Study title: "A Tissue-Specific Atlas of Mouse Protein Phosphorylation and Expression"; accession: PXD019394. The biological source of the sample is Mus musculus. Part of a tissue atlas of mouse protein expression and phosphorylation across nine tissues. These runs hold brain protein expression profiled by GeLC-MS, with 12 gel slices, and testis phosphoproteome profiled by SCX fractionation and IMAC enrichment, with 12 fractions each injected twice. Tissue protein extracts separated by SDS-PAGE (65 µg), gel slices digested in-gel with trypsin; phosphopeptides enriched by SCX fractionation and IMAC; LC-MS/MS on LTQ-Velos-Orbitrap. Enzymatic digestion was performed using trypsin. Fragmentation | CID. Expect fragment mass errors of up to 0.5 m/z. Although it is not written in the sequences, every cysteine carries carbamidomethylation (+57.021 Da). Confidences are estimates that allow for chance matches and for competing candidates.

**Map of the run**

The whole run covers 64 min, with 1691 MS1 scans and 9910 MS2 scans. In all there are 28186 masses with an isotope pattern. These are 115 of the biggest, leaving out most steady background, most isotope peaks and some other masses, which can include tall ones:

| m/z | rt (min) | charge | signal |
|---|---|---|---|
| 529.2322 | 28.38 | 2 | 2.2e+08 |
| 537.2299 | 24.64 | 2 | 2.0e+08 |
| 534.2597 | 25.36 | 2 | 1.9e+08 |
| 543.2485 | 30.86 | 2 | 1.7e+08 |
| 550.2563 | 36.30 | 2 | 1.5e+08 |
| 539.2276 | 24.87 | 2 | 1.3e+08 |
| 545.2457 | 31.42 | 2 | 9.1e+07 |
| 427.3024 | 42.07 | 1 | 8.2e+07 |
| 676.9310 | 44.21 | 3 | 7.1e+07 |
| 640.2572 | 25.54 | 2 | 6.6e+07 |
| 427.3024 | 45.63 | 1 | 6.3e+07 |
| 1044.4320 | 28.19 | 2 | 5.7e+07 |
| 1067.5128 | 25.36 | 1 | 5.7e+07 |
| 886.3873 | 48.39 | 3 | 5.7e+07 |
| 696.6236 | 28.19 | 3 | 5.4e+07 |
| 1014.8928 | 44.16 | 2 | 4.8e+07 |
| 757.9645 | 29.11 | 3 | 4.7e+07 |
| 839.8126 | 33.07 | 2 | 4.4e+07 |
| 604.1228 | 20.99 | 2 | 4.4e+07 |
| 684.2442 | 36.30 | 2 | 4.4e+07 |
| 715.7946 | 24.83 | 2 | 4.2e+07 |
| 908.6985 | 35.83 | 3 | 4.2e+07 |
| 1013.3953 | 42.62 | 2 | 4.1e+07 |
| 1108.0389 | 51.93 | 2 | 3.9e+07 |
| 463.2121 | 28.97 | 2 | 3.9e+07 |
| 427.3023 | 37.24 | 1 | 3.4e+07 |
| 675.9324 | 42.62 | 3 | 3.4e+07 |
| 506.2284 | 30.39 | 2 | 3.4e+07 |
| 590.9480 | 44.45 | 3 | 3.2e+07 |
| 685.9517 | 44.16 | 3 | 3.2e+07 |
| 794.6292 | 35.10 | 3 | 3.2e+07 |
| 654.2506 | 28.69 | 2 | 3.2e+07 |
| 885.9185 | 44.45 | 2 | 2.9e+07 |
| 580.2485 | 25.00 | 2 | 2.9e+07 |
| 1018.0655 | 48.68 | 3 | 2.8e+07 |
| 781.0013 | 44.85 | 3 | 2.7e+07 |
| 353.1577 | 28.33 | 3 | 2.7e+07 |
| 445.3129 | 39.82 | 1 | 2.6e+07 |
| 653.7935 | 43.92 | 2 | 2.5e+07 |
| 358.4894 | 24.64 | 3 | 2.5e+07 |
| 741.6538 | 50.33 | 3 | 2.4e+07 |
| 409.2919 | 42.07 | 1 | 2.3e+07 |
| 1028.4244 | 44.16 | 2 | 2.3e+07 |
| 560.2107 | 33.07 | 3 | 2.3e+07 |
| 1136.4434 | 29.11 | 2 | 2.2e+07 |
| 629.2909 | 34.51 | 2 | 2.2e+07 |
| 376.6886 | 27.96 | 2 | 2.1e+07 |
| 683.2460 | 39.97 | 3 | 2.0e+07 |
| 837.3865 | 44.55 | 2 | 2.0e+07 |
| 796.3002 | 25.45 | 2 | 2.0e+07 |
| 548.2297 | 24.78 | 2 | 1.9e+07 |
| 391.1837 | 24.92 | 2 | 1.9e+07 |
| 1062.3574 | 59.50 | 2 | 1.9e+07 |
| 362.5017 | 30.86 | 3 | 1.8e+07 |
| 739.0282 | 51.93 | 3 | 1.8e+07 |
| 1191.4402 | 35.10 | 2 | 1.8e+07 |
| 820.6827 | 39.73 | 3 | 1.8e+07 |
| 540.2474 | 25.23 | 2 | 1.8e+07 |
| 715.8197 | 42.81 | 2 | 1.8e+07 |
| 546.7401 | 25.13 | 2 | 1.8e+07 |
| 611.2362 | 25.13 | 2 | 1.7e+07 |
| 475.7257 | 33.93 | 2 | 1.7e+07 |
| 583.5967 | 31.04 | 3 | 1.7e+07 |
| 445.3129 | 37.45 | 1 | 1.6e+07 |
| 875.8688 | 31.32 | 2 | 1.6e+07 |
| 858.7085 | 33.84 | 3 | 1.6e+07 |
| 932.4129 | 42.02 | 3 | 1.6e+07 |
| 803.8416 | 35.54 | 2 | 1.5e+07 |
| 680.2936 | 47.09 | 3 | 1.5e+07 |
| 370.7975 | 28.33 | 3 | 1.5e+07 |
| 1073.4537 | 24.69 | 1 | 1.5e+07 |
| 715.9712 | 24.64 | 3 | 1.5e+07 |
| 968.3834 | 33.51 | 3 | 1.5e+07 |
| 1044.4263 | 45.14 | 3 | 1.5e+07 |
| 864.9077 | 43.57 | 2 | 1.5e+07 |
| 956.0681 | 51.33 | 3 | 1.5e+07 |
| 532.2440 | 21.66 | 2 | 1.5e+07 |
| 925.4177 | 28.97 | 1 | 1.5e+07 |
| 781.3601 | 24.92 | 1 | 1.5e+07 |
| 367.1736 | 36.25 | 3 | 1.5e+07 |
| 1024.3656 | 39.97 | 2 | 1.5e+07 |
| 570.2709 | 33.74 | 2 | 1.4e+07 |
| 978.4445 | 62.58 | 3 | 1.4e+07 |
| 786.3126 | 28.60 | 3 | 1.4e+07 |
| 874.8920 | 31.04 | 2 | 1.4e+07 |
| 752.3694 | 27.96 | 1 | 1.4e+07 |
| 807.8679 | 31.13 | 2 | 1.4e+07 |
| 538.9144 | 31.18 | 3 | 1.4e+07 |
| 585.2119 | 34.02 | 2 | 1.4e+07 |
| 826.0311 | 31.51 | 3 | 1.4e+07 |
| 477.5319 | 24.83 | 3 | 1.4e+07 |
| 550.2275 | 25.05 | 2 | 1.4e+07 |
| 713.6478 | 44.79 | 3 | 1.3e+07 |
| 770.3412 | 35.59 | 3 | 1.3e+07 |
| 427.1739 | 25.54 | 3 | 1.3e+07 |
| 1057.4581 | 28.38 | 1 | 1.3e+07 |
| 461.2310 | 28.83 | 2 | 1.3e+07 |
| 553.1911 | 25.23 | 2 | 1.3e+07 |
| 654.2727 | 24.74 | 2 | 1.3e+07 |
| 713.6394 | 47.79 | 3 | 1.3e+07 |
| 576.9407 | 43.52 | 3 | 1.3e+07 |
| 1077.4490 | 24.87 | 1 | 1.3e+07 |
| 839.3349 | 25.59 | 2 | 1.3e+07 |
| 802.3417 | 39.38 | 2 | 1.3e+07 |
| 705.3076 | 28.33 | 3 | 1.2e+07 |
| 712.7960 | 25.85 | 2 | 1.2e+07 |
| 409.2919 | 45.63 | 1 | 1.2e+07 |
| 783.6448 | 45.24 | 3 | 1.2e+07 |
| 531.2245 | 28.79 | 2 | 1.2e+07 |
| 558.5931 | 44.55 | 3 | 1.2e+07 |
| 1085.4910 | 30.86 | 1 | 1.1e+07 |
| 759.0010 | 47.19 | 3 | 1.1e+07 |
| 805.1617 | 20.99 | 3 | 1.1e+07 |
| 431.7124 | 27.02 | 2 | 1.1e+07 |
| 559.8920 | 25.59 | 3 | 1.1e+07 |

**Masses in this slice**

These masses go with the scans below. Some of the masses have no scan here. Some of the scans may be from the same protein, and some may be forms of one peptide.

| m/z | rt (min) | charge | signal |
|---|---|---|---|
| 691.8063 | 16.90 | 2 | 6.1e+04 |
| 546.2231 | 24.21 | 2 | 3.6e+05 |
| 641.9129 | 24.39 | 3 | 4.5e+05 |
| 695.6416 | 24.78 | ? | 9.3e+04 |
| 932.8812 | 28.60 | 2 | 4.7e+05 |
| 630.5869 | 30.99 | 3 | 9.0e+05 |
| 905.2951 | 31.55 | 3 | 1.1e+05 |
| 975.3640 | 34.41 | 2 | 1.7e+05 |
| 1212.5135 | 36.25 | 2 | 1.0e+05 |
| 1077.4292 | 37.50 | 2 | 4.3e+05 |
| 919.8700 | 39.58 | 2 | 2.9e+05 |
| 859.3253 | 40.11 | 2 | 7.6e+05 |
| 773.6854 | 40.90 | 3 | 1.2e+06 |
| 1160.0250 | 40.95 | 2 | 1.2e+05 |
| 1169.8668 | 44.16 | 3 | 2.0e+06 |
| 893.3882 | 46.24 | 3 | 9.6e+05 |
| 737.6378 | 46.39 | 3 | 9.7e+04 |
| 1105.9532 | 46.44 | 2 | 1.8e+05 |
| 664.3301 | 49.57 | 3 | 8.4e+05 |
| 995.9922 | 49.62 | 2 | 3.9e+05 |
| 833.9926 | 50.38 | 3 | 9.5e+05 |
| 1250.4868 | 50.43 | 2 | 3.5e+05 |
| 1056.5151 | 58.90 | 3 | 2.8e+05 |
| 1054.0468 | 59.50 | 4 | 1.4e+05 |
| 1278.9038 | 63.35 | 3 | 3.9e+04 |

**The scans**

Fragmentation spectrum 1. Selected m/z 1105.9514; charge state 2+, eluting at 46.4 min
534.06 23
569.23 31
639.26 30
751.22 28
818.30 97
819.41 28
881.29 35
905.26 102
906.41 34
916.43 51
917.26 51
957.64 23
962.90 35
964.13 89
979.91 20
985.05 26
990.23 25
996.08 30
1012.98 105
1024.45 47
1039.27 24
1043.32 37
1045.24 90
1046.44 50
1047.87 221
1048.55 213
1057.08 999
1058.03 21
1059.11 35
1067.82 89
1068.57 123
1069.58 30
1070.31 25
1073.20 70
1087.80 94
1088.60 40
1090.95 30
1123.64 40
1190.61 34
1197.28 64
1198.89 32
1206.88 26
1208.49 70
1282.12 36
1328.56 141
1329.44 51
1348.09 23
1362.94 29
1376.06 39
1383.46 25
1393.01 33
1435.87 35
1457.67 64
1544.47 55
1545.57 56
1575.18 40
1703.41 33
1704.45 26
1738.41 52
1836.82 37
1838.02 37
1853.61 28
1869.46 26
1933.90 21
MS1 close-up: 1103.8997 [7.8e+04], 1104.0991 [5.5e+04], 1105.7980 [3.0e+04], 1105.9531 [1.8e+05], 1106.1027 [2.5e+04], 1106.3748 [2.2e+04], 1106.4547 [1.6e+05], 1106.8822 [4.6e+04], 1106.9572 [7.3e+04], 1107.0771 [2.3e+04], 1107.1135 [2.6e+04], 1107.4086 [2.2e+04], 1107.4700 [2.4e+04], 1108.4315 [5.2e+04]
Ranking: {"SVAS(ph)NQSEMEYSSLQDMPK": "very likely, 85%", "S(ph)VASNQSEMEYSSLQDMPK": "long shot, 10%"}
The doubt is over which residue is modified.
Marked peaks for the leading candidate:
- 569.23: b6-H3PO4
- 639.26: a6
- 818.30: y7
- 819.41: y7 iso1
- 905.26: y8
- 906.41: y8 iso1
- 916.43: b9-H3PO4
- 964.13: y17-H3PO4 2+
- 1012.98: y17 2+
- 1045.24: b10-H3PO4
- 1046.44: b10-H3PO4 iso1
- 1057.08: p-H3PO4 2+
- 1068.57: y9
- 1069.58: y9 iso1
- 1208.49: b11-H3PO4
- 1328.56: y11
- 1329.44: y11 iso1
- 1457.67: y12
- 1544.47: y13
- 1545.57: y13 iso1

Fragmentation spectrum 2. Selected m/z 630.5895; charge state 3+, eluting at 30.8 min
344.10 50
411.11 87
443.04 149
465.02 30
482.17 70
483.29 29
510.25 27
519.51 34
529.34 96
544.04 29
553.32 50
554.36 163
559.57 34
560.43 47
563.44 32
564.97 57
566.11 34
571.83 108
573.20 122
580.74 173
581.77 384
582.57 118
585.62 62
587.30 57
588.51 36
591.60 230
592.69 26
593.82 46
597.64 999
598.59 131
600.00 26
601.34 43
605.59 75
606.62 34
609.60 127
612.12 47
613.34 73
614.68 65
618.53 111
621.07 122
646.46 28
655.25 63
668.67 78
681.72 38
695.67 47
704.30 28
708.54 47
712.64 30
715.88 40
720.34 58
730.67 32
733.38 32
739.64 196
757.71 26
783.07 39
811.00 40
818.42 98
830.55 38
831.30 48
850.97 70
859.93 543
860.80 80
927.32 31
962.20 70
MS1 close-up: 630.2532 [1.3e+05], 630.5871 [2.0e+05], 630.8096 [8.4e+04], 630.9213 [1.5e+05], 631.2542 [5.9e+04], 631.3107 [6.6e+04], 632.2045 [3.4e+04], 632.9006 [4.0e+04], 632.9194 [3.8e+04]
Ranking: {"AVSKTSES(ph)GMDYAAS(ph)PK with an M+1 precursor": "toss-up, 45%", "AVS(ph)KTSESGMDYAAS(ph)PK with an M+1 precursor": "long shot, 20%", "AVSKTS(ph)ESGMDYAAS(ph)PK with an M+1 precursor": "long shot, 20%", "AVSKT(ph)SESGMDYAAS(ph)PK with an M+1 precursor": "long shot, 10%"}
The doubt is over which residue is modified.
Marked peaks for the leading candidate:
- 411.11: y3
- 482.17: y4
- 483.29: y4 iso1
- 553.32: y5
- 597.64: p-H3PO4 3+
- 655.25: b13-H3PO4 2+
- 733.38: y7-H3PO4
- 739.64: b14 2+
- 831.30: y7
- 859.93: y15 2+
- 927.32: b9
- 962.20: y8

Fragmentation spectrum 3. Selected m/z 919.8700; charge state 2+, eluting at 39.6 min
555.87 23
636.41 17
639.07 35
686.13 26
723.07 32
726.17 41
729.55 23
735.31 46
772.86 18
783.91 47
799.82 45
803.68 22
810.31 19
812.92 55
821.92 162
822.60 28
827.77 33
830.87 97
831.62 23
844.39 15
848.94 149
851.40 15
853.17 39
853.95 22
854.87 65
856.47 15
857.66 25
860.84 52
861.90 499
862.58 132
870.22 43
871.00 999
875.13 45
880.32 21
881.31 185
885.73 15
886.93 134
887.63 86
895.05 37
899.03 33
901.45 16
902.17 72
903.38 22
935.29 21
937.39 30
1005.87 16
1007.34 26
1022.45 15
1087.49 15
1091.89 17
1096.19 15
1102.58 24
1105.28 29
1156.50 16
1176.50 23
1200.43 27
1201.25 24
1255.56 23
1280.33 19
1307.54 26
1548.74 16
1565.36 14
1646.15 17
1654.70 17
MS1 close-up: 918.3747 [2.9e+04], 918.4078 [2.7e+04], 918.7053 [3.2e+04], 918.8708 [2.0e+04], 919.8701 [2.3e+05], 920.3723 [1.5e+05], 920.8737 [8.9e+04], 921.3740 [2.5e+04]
Ranking: {"GQSPRIS(ph)ETS(ph)AMCVR": "toss-up, 45%", "GQSPRISET(ph)S(ph)AMCVR": "long shot, 20%", "GQSPRIS(ph)ET(ph)SAMCVR": "long shot, 20%", "GQS(ph)PRISETS(ph)AMCVR": "long shot, 5%"}
The doubt is over which residue is modified.
Marked peaks for the leading candidate:
- 871.00: p-H3PO4 2+
- 1102.58: y9-H3PO4
- 1105.28: b10-H3PO4
- 1176.50: b11-H3PO4
- 1200.43: y9
- 1201.25: y9 iso1
- 1307.54: b12-H3PO4

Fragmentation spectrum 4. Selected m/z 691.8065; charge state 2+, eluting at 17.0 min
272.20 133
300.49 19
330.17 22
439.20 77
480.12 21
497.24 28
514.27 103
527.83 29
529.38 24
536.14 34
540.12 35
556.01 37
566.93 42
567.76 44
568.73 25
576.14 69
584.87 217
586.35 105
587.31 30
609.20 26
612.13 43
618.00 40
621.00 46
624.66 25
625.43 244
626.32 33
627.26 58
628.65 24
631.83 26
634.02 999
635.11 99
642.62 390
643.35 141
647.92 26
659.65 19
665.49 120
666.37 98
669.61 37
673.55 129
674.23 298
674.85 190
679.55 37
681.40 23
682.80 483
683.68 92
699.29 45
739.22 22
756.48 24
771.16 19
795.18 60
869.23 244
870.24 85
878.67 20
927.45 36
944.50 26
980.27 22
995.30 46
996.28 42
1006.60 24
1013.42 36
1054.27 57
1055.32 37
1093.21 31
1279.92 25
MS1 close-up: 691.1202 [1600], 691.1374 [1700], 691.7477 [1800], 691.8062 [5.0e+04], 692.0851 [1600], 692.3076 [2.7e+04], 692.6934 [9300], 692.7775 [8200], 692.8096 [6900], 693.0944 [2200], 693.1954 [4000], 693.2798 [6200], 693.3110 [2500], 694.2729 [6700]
Ranking: {"LTNGQGQGSTS(ph)PR": "near certain, 99%"}
Marked peaks:
- 272.20: y2
- 439.20: y3
- 497.24: b5-NH3
- 514.27: b5
- 527.83: y10 2+
- 529.38: y5-H3PO4
- 540.12: y4
- 584.87: y11 2+
- 586.35: y6-H3PO4
- 587.31: y6-H3PO4 iso1
- 609.20: y5-H2O
- 627.26: y5
- 642.62: p-H3PO4 2+
- 681.40: b7-H2O
- 682.80: p-H2O 2+
- 699.29: b7
- 756.48: b8
- 869.23: y8
- 870.24: y8 iso1
- 927.45: b10-NH3
- 944.50: b10
- 1013.42: b11-H3PO4

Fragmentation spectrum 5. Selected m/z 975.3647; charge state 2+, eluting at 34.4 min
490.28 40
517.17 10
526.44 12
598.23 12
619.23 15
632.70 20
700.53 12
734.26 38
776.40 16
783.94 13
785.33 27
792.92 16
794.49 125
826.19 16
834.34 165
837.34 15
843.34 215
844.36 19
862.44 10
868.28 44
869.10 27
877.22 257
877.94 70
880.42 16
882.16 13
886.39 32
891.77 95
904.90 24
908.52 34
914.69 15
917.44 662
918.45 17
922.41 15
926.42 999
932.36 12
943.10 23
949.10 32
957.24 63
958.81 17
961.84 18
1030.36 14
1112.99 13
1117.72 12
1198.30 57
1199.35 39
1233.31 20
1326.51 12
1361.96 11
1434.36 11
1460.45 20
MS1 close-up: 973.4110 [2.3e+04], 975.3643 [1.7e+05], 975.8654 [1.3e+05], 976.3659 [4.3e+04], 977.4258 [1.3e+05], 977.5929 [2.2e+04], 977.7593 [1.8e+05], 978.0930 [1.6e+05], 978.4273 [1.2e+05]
Ranking: {"S(ph)PTEEKPAS(ph)EDEWER": "near certain, 98%"}
Marked peaks:
- 490.28: y3
- 794.49: y13-H3PO4 2+
- 834.34: y13-H2O 2+
- 843.34: y13 2+
- 891.77: y14 2+
- 926.42: p-H3PO4 2+
- 932.36: y7-H3PO4
- 1460.45: b12

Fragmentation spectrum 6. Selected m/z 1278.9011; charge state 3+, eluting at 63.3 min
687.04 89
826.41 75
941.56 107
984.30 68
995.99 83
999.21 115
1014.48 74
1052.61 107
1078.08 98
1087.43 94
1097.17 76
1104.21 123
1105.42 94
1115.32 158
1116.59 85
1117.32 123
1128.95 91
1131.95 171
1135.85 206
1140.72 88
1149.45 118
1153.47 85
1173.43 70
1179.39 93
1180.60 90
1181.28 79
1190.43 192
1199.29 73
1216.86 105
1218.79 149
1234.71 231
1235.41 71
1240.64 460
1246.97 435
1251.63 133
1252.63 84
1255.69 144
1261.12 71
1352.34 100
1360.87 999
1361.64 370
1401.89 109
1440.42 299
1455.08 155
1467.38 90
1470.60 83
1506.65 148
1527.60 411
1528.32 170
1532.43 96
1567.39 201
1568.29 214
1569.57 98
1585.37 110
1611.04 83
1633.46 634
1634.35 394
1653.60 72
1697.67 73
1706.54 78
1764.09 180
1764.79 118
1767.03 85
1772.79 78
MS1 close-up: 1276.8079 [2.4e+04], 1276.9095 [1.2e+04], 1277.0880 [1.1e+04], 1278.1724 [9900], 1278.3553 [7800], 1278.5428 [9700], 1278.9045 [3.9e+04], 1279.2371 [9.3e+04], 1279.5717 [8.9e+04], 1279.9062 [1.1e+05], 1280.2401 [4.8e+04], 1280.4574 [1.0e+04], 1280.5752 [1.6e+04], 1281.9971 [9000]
Ranking: {"TSLST(ph)PDFSVPKDWQQELQGAGMFYDNISSDYK": "long shot, 35%", "TS(ph)LSTPDFSVPKDWQQELQGAGMFYDNISSDYK": "long shot, 20%", "TSLS(ph)TPDFSVPKDWQQELQGAGMFYDNISSDYK": "long shot, 15%", "T(ph)SLSTPDFSVPKDWQQELQGAGMFYDNISSDYK": "long shot, 15%"}
The doubt is over which residue is modified.
Marked peaks for the leading candidate:
- 826.41: y7
- 1104.21: y9
- 1115.32: b10
- 1149.45: b21-H3PO4 2+ or y29 3+
- 1181.28: y20-H2O 2+
- 1190.43: y20 2+
- 1251.63: y10
- 1252.63: y10 iso1
- 1360.87: y23 2+
- 1527.60: y26 2+
- 1567.39: y14
- 1568.29: y14 iso1
- 1569.57: b28-H3PO4 2+
- 1633.46: y28 2+
- 1767.03: y30 2+

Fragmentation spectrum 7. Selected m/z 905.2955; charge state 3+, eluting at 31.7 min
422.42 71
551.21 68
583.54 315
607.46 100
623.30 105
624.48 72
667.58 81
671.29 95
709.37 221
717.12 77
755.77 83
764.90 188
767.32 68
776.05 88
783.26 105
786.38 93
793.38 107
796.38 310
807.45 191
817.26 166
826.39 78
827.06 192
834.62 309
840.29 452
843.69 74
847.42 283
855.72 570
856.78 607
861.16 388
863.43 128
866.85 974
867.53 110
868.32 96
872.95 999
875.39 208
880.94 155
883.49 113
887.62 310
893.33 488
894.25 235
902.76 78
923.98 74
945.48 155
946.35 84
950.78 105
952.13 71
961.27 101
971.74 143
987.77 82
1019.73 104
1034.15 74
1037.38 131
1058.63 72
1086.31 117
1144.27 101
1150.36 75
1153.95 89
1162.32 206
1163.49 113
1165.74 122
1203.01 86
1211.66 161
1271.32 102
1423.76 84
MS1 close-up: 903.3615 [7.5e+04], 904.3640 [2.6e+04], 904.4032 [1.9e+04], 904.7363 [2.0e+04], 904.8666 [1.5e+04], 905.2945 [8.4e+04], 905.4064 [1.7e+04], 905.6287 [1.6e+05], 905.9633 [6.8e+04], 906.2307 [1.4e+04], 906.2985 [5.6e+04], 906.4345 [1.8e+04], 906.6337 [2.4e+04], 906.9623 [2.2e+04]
Ranking: {"YESYGMHS(ph)DDDANS(ph)DASSACSER": "likely, 75%", "YES(ph)YGMHSDDDANS(ph)DASSACSER": "long shot, 15%"}
The doubt is over which residue is modified.
Marked peaks for the leading candidate:
- 551.21: y4
- 583.54: y11-H3PO4 2+
- 667.58: y12 2+
- 709.37: y6
- 783.26: b13 2+ or y14 2+
- 796.38: y7
- 840.29: y15 2+
- 866.85: b14 2+
- 867.53: y8
- 872.95: p-H3PO4 3+
- 875.39: b15-H3PO4 2+
- 923.98: y16 2+
- 950.78: b16-H2O 2+
- 1037.38: y19-H3PO4 2+
- 1086.31: y19 2+
- 1150.36: b9
- 1162.32: b20 2+ or y21-H3PO4 2+
- 1211.66: y21 2+

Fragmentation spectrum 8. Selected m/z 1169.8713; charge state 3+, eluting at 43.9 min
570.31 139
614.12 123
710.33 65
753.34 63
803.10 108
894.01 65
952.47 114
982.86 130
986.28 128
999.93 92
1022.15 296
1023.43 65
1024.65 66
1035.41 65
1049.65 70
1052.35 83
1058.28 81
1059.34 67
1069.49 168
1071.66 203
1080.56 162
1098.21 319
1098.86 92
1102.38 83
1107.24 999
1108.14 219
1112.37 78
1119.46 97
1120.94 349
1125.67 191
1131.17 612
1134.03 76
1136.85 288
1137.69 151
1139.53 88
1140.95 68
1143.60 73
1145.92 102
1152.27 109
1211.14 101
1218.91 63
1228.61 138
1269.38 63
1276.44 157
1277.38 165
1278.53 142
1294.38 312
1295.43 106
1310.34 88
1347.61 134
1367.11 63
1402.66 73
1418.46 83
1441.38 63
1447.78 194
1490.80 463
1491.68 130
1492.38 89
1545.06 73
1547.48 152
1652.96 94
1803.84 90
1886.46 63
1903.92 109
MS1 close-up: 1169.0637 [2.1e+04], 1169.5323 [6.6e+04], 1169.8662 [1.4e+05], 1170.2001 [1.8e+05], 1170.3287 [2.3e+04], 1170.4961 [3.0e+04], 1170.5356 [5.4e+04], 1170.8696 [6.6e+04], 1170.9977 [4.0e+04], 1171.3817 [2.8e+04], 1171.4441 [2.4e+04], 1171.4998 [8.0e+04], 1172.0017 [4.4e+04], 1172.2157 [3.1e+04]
Ranking: {"LAQTLSCDYNQPSPEVVSVAASS(ph)PTSS(ph)PPTKK with an M+1 precursor": "long shot, 30%", "LAQTLSCDYNQPSPEVVSVAASSPTS(ph)S(ph)PPTKK with an M+1 precursor": "long shot, 15%", "LAQTLSCDYNQPSPEVVSVAASSPT(ph)SS(ph)PPTKK with an M+1 precursor": "long shot, 10%", "LAQTLSCDYNQPSPEVVSVAASS(ph)PTS(ph)SPPTKK with an M+1 precursor": "long shot, 5%", "none of these": "toss-up, 40%"}
The doubt is over which residue is modified.
Marked peaks for the leading candidate:
- 570.31: y5
- 614.12: b6
- 803.10: y15 2+ or y16-H3PO4 2+
- 1035.41: b9-NH3
- 1049.65: y20-H2O 2+
- 1052.35: b9
- 1058.28: y20 2+ or y21-H3PO4 2+
- 1071.66: b20-H2O 2+
- 1080.56: b20 2+
- 1098.21: y21-H2O 2+
- 1107.24: y21 2+
- 1136.85: p-H3PO4 3+
- 1218.91: y23-H2O 2+
- 1276.44: y11
- 1277.38: b11-NH3
- 1278.53: b11-NH3 iso1
- 1294.38: b11
- 1295.43: b11 iso1
- 1347.61: y12
- 1367.11: y25 2+
- 1418.46: y13
- 1490.80: y27 2+
- 1547.48: y28 2+
- 1803.84: b16

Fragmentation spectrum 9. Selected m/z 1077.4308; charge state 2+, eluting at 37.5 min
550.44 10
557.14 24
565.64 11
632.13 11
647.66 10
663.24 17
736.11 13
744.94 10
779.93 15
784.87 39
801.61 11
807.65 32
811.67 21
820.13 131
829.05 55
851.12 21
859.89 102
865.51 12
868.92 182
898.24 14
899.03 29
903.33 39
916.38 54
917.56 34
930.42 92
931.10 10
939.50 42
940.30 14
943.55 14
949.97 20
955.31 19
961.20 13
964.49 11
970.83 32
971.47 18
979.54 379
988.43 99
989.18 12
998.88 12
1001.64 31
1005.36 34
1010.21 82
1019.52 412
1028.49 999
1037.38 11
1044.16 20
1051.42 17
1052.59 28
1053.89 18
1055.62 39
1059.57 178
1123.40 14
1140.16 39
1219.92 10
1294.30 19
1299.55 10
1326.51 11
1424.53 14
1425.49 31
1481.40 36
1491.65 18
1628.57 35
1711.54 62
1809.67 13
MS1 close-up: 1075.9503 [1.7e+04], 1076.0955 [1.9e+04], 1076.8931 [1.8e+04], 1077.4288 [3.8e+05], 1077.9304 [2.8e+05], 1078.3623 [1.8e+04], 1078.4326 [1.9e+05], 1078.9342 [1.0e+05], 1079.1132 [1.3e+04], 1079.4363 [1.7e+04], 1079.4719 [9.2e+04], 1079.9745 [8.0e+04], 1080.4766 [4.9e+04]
Ranking: unidentified

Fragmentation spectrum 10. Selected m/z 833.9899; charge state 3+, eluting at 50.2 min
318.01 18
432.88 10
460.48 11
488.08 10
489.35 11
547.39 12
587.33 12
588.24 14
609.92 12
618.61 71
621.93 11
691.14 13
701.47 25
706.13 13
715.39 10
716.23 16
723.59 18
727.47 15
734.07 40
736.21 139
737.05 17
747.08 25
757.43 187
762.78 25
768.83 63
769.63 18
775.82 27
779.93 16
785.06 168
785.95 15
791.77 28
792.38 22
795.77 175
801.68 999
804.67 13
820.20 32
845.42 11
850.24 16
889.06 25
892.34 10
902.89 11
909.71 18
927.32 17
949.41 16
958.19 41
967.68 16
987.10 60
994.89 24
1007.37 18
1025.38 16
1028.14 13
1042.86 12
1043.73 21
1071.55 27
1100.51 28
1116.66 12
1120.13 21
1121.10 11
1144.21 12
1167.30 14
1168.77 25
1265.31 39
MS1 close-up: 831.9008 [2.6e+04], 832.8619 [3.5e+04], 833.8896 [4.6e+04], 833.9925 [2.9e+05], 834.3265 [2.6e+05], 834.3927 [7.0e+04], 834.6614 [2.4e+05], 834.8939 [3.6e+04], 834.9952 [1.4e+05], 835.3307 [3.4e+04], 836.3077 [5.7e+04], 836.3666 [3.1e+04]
Ranking: {"YPLDVQKEFDYDS(ph)PHGLDS(ph)D": "near certain, 98%"}
Marked peaks:
- 701.47: b18-H3PO4 3+
- 734.07: b18 3+
- 757.43: b12 2+
- 791.77: b13-H3PO4 2+
- 801.68: p-H3PO4 3+
- 820.20: y7
- 958.19: b15 2+
- 987.10: y8
- 1071.55: y18-H3PO4 2+
- 1100.51: b18 2+
- 1168.77: y19 2+
- 1265.31: y10

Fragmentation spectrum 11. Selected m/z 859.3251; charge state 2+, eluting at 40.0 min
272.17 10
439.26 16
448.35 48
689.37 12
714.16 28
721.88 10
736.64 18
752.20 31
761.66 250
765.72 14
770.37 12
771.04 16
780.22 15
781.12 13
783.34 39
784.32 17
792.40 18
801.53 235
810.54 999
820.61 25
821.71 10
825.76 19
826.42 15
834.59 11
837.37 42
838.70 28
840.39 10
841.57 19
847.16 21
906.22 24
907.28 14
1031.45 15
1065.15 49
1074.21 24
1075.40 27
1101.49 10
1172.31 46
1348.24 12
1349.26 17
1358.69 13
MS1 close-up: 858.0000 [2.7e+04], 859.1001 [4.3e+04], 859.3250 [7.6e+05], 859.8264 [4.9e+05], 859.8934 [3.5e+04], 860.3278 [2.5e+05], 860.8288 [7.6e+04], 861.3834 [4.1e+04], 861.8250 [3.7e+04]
Ranking: not identified

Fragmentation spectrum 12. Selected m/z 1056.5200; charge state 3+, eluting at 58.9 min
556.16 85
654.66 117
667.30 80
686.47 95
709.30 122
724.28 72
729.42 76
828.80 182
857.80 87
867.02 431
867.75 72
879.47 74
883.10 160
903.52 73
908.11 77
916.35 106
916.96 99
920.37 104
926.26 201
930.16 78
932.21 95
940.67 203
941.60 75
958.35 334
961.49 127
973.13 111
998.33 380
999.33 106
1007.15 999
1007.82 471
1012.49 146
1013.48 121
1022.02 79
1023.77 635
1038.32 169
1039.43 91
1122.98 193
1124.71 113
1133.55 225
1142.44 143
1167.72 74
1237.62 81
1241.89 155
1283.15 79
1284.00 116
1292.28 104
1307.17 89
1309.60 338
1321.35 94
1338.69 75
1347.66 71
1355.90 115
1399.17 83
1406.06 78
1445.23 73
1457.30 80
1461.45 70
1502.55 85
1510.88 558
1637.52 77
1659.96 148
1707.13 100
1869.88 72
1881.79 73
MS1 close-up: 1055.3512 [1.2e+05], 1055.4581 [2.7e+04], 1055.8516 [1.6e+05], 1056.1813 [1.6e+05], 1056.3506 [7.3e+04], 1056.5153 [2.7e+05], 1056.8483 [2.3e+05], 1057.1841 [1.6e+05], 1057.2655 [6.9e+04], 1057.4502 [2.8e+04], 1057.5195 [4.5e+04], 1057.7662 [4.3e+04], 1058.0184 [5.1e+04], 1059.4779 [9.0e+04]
Ranking: {"ATVVNVTSECPLDDVYNFSLNGADEPVIK with an M+1 precursor": "long shot, 30%", "ATVVN(deam)VTSECPLDDVYNFSLNGADEPVIK": "long shot, 20%", "none of these": "toss-up, 50%"}
Marked peaks for the leading candidate:
- 667.30: b7-H2O
- 1124.71: y20-H2O 2+ or y11-H2O
- 1133.55: y20 2+
- 1142.44: y11
- 1241.89: y22 2+
- 1292.28: y23 2+
- 1445.23: b27-H2O 2+
- 1510.88: b28 2+

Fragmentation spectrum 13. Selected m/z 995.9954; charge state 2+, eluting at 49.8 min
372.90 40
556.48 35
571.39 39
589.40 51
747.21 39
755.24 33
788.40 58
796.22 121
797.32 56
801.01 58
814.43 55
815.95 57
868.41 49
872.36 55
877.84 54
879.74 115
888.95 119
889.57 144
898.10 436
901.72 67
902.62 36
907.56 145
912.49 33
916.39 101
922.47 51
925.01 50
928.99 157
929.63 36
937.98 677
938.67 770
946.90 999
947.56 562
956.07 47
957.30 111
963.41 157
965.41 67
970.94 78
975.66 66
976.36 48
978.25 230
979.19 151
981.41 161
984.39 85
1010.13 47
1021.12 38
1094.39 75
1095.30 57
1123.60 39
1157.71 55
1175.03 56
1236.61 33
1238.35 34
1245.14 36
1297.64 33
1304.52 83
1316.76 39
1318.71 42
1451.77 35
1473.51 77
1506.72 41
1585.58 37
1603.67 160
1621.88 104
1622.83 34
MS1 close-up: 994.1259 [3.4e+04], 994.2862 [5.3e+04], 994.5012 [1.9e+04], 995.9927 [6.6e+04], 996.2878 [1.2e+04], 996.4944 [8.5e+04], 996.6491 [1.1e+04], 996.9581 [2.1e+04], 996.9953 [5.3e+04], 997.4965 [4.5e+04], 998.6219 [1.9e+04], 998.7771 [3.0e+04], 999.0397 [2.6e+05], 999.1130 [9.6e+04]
Ranking: {"YTVRS(ph)PILLINTST(ph)PR": "toss-up, 60%", "YTVRS(ph)PILLINTS(ph)TPR": "long shot, 30%"}
The doubt is over which residue is modified.
Marked peaks for the leading candidate:
- 589.40: b5-H3PO4
- 755.24: y6
- 814.43: y13 2+
- 868.41: y7
- 912.49: b8-H3PO4
- 946.90: p-H3PO4 2+
- 963.41: y8-H2O
- 981.41: y8
- 1094.39: y9
- 1095.30: y9 iso1
- 1123.60: b9
- 1236.61: b10
- 1304.52: y11
- 1451.77: b12
- 1621.88: b14-H3PO4
- 1622.83: b14-H3PO4 iso1

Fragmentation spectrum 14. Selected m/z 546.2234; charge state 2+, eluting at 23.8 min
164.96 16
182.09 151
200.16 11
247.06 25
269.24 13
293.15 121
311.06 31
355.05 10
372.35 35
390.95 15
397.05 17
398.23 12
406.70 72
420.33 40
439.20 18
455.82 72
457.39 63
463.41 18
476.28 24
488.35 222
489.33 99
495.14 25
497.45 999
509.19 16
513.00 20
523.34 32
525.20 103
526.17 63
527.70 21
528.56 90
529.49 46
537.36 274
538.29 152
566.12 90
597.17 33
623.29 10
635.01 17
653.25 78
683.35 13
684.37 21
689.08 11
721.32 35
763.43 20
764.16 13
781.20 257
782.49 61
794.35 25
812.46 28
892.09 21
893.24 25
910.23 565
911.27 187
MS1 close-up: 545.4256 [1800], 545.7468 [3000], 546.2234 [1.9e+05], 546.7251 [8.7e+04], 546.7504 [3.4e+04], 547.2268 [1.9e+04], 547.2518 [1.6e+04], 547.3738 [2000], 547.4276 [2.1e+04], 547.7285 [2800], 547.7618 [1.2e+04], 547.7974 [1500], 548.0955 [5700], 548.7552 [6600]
Ranking: {"KAS(ph)QASQEY": "near certain, 99%"}
Marked peaks:
- 182.09: y1 or b2-H2O
- 269.24: b3-H3PO4
- 293.15: y2-H2O
- 311.06: y2
- 397.05: b4-H3PO4
- 406.70: b8-H3PO4 2+
- 495.14: b4
- 497.45: p-H3PO4 2+
- 537.36: p-H2O 2+
- 566.12: b5
- 597.17: y5
- 653.25: b6
- 683.35: b7-H3PO4
- 763.43: b7-H2O
- 781.20: b7
- 794.35: y7-H3PO4
- 812.46: b8-H3PO4
- 893.24: b8-NH3
- 910.23: b8
- 911.27: b8 iso1

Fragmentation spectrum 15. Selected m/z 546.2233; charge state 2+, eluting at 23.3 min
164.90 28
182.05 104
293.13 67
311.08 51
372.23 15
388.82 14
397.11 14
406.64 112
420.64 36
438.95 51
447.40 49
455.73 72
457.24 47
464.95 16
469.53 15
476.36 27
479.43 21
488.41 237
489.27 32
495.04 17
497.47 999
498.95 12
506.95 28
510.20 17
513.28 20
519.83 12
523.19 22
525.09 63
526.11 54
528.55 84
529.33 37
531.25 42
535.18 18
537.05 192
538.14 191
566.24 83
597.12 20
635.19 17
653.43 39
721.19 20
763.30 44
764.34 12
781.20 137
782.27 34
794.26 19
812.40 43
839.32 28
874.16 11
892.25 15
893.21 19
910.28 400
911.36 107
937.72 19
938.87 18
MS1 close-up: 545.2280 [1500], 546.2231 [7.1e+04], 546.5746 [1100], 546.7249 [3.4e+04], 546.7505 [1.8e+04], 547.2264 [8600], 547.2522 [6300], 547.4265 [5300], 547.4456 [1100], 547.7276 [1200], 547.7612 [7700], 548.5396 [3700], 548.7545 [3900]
The same precursor as scan 14. The peaks in common include scan 14's b5, b7, b8 and y2.
Ranking: {"KAS(ph)QASQEY": "near certain, 99%"}
Marked peaks:
- 182.05: y1 or b2-H2O
- 293.13: y2-H2O
- 311.08: y2
- 397.11: b4-H3PO4
- 406.64: b8-H3PO4 2+
- 438.95: y3
- 497.47: p-H3PO4 2+
- 537.05: p-H2O 2+
- 566.24: b5
- 763.30: b7-H2O
- 781.20: b7
- 782.27: b7 iso1
- 794.26: y7-H3PO4
- 812.40: b8-H3PO4
- 910.28: b8
- 911.36: b8 iso1

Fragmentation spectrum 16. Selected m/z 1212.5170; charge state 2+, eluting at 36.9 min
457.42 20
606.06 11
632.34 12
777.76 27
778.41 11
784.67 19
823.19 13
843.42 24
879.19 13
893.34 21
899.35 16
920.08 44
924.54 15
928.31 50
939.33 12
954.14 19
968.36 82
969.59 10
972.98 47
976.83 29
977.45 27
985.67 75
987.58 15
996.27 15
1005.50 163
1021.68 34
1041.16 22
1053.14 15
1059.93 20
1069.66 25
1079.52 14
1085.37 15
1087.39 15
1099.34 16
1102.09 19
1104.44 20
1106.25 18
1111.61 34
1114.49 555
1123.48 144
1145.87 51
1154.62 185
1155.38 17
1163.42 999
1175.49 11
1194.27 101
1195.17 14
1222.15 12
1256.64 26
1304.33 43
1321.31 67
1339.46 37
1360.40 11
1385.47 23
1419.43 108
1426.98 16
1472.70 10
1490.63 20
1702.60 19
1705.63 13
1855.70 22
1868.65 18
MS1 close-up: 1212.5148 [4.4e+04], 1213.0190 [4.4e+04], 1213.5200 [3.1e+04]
Ranking: {"LLEDS(ph)ES(ph)GEEAVGSNGSSLQKK": "very likely, 85%", "none of these": "long shot, 15%"}
Marked peaks:
- 843.42: y8-H2O
- 893.34: b8-H3PO4
- 928.31: y18-H3PO4 2+
- 968.36: y18-H2O 2+
- 977.45: y18 2+
- 1005.50: y10
- 1163.42: p-H3PO4 2+
- 1321.31: b12-H3PO4
- 1419.43: b12
- 1855.70: y18-H3PO4

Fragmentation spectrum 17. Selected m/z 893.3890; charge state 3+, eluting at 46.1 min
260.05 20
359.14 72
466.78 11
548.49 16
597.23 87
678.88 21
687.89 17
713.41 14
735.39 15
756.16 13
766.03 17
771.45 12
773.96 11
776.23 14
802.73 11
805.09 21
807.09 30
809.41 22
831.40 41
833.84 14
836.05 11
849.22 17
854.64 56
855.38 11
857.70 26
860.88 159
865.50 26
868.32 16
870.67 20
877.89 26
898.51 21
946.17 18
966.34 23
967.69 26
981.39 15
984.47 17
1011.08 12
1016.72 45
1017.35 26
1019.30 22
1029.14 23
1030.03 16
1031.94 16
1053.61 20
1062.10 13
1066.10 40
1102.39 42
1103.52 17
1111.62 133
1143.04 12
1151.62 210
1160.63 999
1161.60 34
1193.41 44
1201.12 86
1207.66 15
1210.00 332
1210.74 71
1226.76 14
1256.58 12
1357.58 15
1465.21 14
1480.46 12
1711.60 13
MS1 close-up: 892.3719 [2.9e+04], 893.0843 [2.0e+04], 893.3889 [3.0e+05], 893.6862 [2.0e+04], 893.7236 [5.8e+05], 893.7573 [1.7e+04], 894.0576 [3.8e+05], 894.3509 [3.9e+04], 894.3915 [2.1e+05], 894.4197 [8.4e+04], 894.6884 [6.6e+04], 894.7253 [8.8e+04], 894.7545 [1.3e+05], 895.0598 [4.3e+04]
Ranking: {"MQVPTAEEMSSLT(ph)PESS(ph)PELAKR": "toss-up, 50%", "MQVPTAEEMS(ph)SLTPESS(ph)PELAKR": "long shot, 10%", "MQVPTAEEMSSLT(ph)PES(ph)SPELAKR": "long shot, 10%", "MQVPTAEEMSS(ph)LTPESS(ph)PELAKR": "long shot, 10%", "none of these": "long shot, 20%"}
The doubt is over which residue is modified.
Marked peaks for the leading candidate:
- 359.14: b3
- 597.23: y10 2+
- 831.40: y14 2+
- 860.88: p-H3PO4 3+
- 1017.35: b9
- 1111.62: y20-H3PO4 2+
- 1151.62: y20-H2O 2+
- 1160.63: y20 2+
- 1193.41: y10
- 1201.12: y21-H2O 2+
- 1210.00: y21 2+

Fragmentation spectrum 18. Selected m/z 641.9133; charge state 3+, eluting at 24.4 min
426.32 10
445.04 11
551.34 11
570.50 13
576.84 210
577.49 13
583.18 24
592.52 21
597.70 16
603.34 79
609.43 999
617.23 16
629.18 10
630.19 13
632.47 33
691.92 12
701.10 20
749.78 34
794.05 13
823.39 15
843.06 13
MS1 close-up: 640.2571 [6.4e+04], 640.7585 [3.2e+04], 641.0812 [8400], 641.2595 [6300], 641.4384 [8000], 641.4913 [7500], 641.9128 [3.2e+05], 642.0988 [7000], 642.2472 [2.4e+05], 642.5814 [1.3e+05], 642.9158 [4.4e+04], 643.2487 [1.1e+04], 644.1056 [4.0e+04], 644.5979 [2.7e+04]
Ranking: {"(pyro)-QKSVS(ph)DDDSEET(ph)QKGK": "toss-up, 55%", "(pyro)-QKSVS(ph)DDDS(ph)EETQKGK": "long shot, 30%", "none of these": "long shot, 15%"}
The doubt is over which residue is modified.
Marked peaks for the leading candidate:
- 609.43: p-H3PO4 3+
- 749.78: y12 2+

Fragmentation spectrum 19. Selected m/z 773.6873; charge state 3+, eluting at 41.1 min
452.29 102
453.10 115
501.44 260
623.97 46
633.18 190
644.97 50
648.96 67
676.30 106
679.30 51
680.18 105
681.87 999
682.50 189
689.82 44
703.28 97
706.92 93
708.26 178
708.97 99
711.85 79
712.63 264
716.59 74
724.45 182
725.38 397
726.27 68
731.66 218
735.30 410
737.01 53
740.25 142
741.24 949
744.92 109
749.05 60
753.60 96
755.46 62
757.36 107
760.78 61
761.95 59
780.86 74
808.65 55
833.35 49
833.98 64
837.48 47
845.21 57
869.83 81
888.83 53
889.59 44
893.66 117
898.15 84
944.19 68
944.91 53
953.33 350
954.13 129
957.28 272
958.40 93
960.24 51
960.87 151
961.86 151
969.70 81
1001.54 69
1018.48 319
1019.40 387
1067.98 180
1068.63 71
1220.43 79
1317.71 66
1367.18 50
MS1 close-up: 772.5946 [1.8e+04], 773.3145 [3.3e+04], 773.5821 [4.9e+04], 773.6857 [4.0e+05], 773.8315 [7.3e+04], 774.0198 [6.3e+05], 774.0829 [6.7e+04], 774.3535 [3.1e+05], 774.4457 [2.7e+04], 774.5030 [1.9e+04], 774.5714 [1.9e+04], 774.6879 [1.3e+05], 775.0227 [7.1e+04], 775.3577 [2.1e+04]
Ranking: {"ALVIQESESPPS(ph)PPPS(ph)PDRR": "near certain, 99%"}
Marked peaks:
- 452.29: y8-H3PO4 2+
- 501.44: y8 2+
- 633.18: y10 2+ or y11-H3PO4 2+
- 676.30: y12-H3PO4 2+
- 681.87: y11 2+
- 708.26: b13 2+ or b14-H3PO4 2+
- 712.63: y18 3+
- 724.45: b7-NH3
- 725.38: y12 2+
- 741.24: p-H3PO4 3+
- 780.86: y13-H2O 2+
- 833.35: y14 2+
- 898.15: y15 2+
- 969.70: y17-H3PO4 2+
- 1001.54: y8
- 1018.48: y17 2+
- 1019.40: y18-H3PO4 2+
- 1067.98: y18 2+
- 1317.71: b13-H3PO4

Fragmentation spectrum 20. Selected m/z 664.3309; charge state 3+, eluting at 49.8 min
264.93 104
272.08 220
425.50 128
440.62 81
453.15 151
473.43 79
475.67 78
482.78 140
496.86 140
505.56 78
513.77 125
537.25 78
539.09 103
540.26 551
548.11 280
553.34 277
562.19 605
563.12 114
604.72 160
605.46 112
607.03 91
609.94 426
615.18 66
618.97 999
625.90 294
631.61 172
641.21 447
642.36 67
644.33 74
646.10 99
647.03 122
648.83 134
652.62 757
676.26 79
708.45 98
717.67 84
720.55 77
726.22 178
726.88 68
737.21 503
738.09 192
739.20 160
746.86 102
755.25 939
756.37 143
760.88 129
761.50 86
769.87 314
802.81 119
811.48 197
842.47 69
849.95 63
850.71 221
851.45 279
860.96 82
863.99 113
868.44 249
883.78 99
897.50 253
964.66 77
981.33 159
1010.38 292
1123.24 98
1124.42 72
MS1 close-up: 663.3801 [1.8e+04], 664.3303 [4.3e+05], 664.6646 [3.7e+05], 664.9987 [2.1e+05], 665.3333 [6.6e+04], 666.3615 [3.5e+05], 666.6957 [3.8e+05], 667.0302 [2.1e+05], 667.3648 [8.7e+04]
Ranking: {"YTVRS(ph)PILLINTST(ph)PR": "likely, 80%", "Y(ph)TVRSPILLINTST(ph)PR": "long shot, 5%"}
The doubt is over which residue is modified.
Marked peaks for the leading candidate:
- 264.93: b2
- 272.08: y2
- 453.15: y3
- 496.86: b8-H2O 2+
- 505.56: b8 2+
- 540.26: y4
- 548.11: y9 2+
- 553.34: b9-H2O 2+
- 562.19: b9 2+
- 609.94: y15 3+ or b10-H2O 2+
- 618.97: b10 2+
- 631.61: p-H3PO4 3+
- 641.21: y5
- 642.36: y5 iso1
- 652.62: y11 2+
- 676.26: b11 2+
- 726.22: b12 2+
- 737.21: y6-H2O
- 738.09: y6-H2O iso1
- 755.25: y6
- 756.37: y6 iso1
- 760.88: b13-H2O 2+
- 769.87: b13 2+
- 811.48: b14-H3PO4 2+
- 851.45: b14-H2O 2+ or y7-NH3
- 863.99: y14 2+
- 868.44: y7
- 897.50: b7
- 981.33: y8
- 1010.38: b8

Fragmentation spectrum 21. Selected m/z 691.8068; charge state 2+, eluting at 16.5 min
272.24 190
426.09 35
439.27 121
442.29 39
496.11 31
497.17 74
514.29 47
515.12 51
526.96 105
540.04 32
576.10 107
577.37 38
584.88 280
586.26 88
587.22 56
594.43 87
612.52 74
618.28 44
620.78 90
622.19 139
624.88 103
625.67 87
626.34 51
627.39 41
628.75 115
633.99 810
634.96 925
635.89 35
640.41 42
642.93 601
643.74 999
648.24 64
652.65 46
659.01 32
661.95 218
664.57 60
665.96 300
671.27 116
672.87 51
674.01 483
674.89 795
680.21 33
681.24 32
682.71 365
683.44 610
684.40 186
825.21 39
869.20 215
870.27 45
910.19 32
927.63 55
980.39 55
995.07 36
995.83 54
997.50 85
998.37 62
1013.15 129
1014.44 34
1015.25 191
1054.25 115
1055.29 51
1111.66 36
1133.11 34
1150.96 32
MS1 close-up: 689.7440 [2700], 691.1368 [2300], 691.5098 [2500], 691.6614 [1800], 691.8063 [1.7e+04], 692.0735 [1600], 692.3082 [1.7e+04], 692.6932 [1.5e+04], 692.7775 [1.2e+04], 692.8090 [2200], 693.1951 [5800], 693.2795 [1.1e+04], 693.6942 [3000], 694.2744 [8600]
Same precursor as scan 4 and at about the same time. Shared peaks include that scan's b5, y2, y3, y8 and y11 2+.
Ranking: {"LTNGQGQGSTS(ph)PR": "very likely, 95%"}
Marked peaks:
- 272.24: y2
- 439.27: y3
- 442.29: y4-H3PO4
- 497.17: b5-NH3
- 514.29: b5
- 584.88: y11 2+
- 586.26: y6-H3PO4
- 642.93: p-H3PO4 2+
- 682.71: p-H2O 2+
- 869.20: y8
- 870.27: y8 iso1
- 980.39: y9-NH3
- 997.50: y9
- 998.37: y9 iso1
- 1054.25: y10
- 1055.29: y10 iso1
- 1111.66: b11

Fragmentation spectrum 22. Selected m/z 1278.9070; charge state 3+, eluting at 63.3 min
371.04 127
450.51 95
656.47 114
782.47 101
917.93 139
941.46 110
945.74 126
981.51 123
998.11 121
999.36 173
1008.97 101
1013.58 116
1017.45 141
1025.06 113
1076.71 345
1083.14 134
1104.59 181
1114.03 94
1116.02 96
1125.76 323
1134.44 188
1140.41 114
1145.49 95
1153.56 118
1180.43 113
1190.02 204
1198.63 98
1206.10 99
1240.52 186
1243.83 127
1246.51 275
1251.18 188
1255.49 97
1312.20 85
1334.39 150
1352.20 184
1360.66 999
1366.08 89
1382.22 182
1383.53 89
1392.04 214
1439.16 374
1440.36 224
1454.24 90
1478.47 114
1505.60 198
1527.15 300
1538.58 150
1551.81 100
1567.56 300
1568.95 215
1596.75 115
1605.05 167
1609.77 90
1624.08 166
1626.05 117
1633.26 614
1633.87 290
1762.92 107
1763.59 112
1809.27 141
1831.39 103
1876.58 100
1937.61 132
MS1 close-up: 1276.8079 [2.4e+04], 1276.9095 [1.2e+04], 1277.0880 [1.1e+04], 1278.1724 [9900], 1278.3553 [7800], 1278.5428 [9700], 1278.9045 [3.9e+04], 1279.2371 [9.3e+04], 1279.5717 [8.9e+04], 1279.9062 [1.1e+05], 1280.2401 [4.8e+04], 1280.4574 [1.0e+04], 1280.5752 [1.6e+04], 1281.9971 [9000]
Ranking: {"TS(ph)LSTPDFSVPKDWQQELQGAGMFYDNISSDYK": "long shot, 30%", "TSLST(ph)PDFSVPKDWQQELQGAGMFYDNISSDYK": "long shot, 30%", "TSLS(ph)TPDFSVPKDWQQELQGAGMFYDNISSDYK": "long shot, 20%", "T(ph)SLSTPDFSVPKDWQQELQGAGMFYDNISSDYK": "long shot, 15%"}
The doubt is over which residue is modified.
Marked peaks for the leading candidate:
- 998.11: b9-H2O
- 1013.58: b17 2+
- 1125.76: b19-NH3 2+ or b19-H2O 2+
- 1134.44: b19 2+
- 1198.63: b21 2+
- 1251.18: y10
- 1312.20: y22 2+ or a12
- 1360.66: y23 2+
- 1366.08: b24 2+
- 1382.22: y11
- 1439.16: y12
- 1440.36: y12 iso1
- 1527.15: y26 2+
- 1567.56: y14
- 1624.08: y28-H2O 2+
- 1633.26: y28 2+
- 1763.59: b31 2+
- 1937.61: y17

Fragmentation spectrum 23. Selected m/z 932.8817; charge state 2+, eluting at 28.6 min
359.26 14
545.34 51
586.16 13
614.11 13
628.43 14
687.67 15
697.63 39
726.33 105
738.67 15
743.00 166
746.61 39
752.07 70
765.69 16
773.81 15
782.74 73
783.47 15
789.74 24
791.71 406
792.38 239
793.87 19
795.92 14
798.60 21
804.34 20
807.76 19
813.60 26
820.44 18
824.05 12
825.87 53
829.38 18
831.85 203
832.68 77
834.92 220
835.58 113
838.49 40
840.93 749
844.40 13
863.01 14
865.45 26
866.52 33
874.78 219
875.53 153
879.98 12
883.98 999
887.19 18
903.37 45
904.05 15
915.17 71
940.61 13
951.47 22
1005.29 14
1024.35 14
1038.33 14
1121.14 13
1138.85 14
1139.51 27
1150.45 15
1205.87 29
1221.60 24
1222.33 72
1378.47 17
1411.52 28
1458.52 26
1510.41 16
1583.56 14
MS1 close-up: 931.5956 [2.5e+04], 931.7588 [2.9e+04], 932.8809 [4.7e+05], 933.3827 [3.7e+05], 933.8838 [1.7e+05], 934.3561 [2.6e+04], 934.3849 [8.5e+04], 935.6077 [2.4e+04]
Ranking: {"ALPGDTCT(ph)QDT(ph)GVNKK": "likely, 80%", "ALPGDT(ph)CTQDT(ph)GVNKK": "long shot, 20%"}
The doubt is over which residue is modified.
Marked peaks for the leading candidate:
- 545.34: y5
- 628.43: y6-H3PO4
- 726.33: y6
- 791.71: y14-H3PO4 2+
- 792.38: y13 2+
- 831.85: y14-H2O 2+
- 840.93: y14 2+
- 883.98: p-H3PO4 2+
- 951.47: y8-H2O
- 1139.51: b10
- 1222.33: b11-H3PO4
- 1378.47: b13-H3PO4
- 1411.52: y11
- 1458.52: b13-H2O

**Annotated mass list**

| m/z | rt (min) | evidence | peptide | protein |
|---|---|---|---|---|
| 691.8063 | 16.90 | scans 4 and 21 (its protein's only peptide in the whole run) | LTNGQGQGSTS(ph)PR | Nutm1 (rests on one peptide) |
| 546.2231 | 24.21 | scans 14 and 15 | KAS(ph)QASQEY | H2ax |
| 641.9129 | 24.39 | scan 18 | (pyro)-QKSVS(ph)DDDSEET(ph)QKGK (uncertain) | Sycp2, if the peptide is right |
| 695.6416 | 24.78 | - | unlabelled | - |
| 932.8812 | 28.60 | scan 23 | ALPGDTCT(ph)QDT(ph)GVNKK (site uncertain) | Sycp2 |
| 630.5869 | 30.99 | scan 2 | AVSKTSES(ph)GMDYAAS(ph)PK with an M+1 precursor (site uncertain) | Sycp2 |
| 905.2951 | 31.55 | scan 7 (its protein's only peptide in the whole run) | YESYGMHS(ph)DDDANS(ph)DASSACSER (site uncertain) | Clasp2 (rests on one peptide) |
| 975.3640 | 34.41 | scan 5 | S(ph)PTEEKPAS(ph)EDEWER | Dhx16 |
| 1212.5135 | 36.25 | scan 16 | LLEDS(ph)ES(ph)GEEAVGSNGSSLQKK | Dhx16 |
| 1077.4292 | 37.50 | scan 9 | unlabelled | - |
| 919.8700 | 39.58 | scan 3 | GQSPRIS(ph)ETS(ph)AMCVR (site uncertain) | Sycp2 |
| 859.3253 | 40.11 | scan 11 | unlabelled | - |
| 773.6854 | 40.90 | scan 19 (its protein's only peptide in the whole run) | ALVIQESESPPS(ph)PPPS(ph)PDRR | Ehmt2 (rests on one peptide) |
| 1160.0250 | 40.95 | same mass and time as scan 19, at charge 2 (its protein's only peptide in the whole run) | ALVIQESESPPS(ph)PPPS(ph)PDRR | Ehmt2 (rests on one peptide) |
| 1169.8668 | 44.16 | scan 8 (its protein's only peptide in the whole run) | LAQTLSCDYNQPSPEVVSVAASS(ph)PTSS(ph)PPTKK with an M+1 precursor (only a guess) | Syne2, if the peptide is right (rests on one peptide) |
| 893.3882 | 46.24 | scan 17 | MQVPTAEEMSSLT(ph)PESS(ph)PELAKR (only a guess) | Brsk1, if the peptide is right |
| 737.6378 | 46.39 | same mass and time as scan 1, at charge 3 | SVAS(ph)NQSEMEYSSLQDMPK (site uncertain) | Ccar2 |
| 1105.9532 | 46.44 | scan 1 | SVAS(ph)NQSEMEYSSLQDMPK (site uncertain) | Ccar2 |
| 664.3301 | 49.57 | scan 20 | YTVRS(ph)PILLINTST(ph)PR (site uncertain) | Sycp2 |
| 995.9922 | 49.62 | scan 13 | YTVRS(ph)PILLINTST(ph)PR (site uncertain) | Sycp2 |
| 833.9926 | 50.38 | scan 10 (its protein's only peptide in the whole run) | YPLDVQKEFDYDS(ph)PHGLDS(ph)D | Slc7a6os (rests on one peptide) |
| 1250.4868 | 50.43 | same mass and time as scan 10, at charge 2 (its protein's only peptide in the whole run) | YPLDVQKEFDYDS(ph)PHGLDS(ph)D | Slc7a6os (rests on one peptide) |
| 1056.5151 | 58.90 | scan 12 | ATVVNVTSECPLDDVYNFSLNGADEPVIK with an M+1 precursor (only a guess) | Sycp2, if the peptide is right |
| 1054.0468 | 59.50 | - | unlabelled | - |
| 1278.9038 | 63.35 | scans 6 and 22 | TSLST(ph)PDFSVPKDWQQELQGAGMFYDNISSDYK (site uncertain) | Sycp2 |

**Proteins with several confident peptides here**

- Scans 2, 3, 6, 13, 20, 22 and 23: 5 peptides of Synaptonemal complex protein 2 (Sycp2, Q9CUU3). These scans cover residues 483-498, 513-529, 623-638, 1138-1152 and 1309-1341 of its 1500 residues. Scans 12 and 18 may belong here too.
- Scans 5 and 16: 2 peptides of Pre-mRNA-splicing factor ATP-dependent RNA helicase DHX16 (Dhx16, Q921Y1). These scans cover residues 99-120 and 155-169 of its 1044 residues.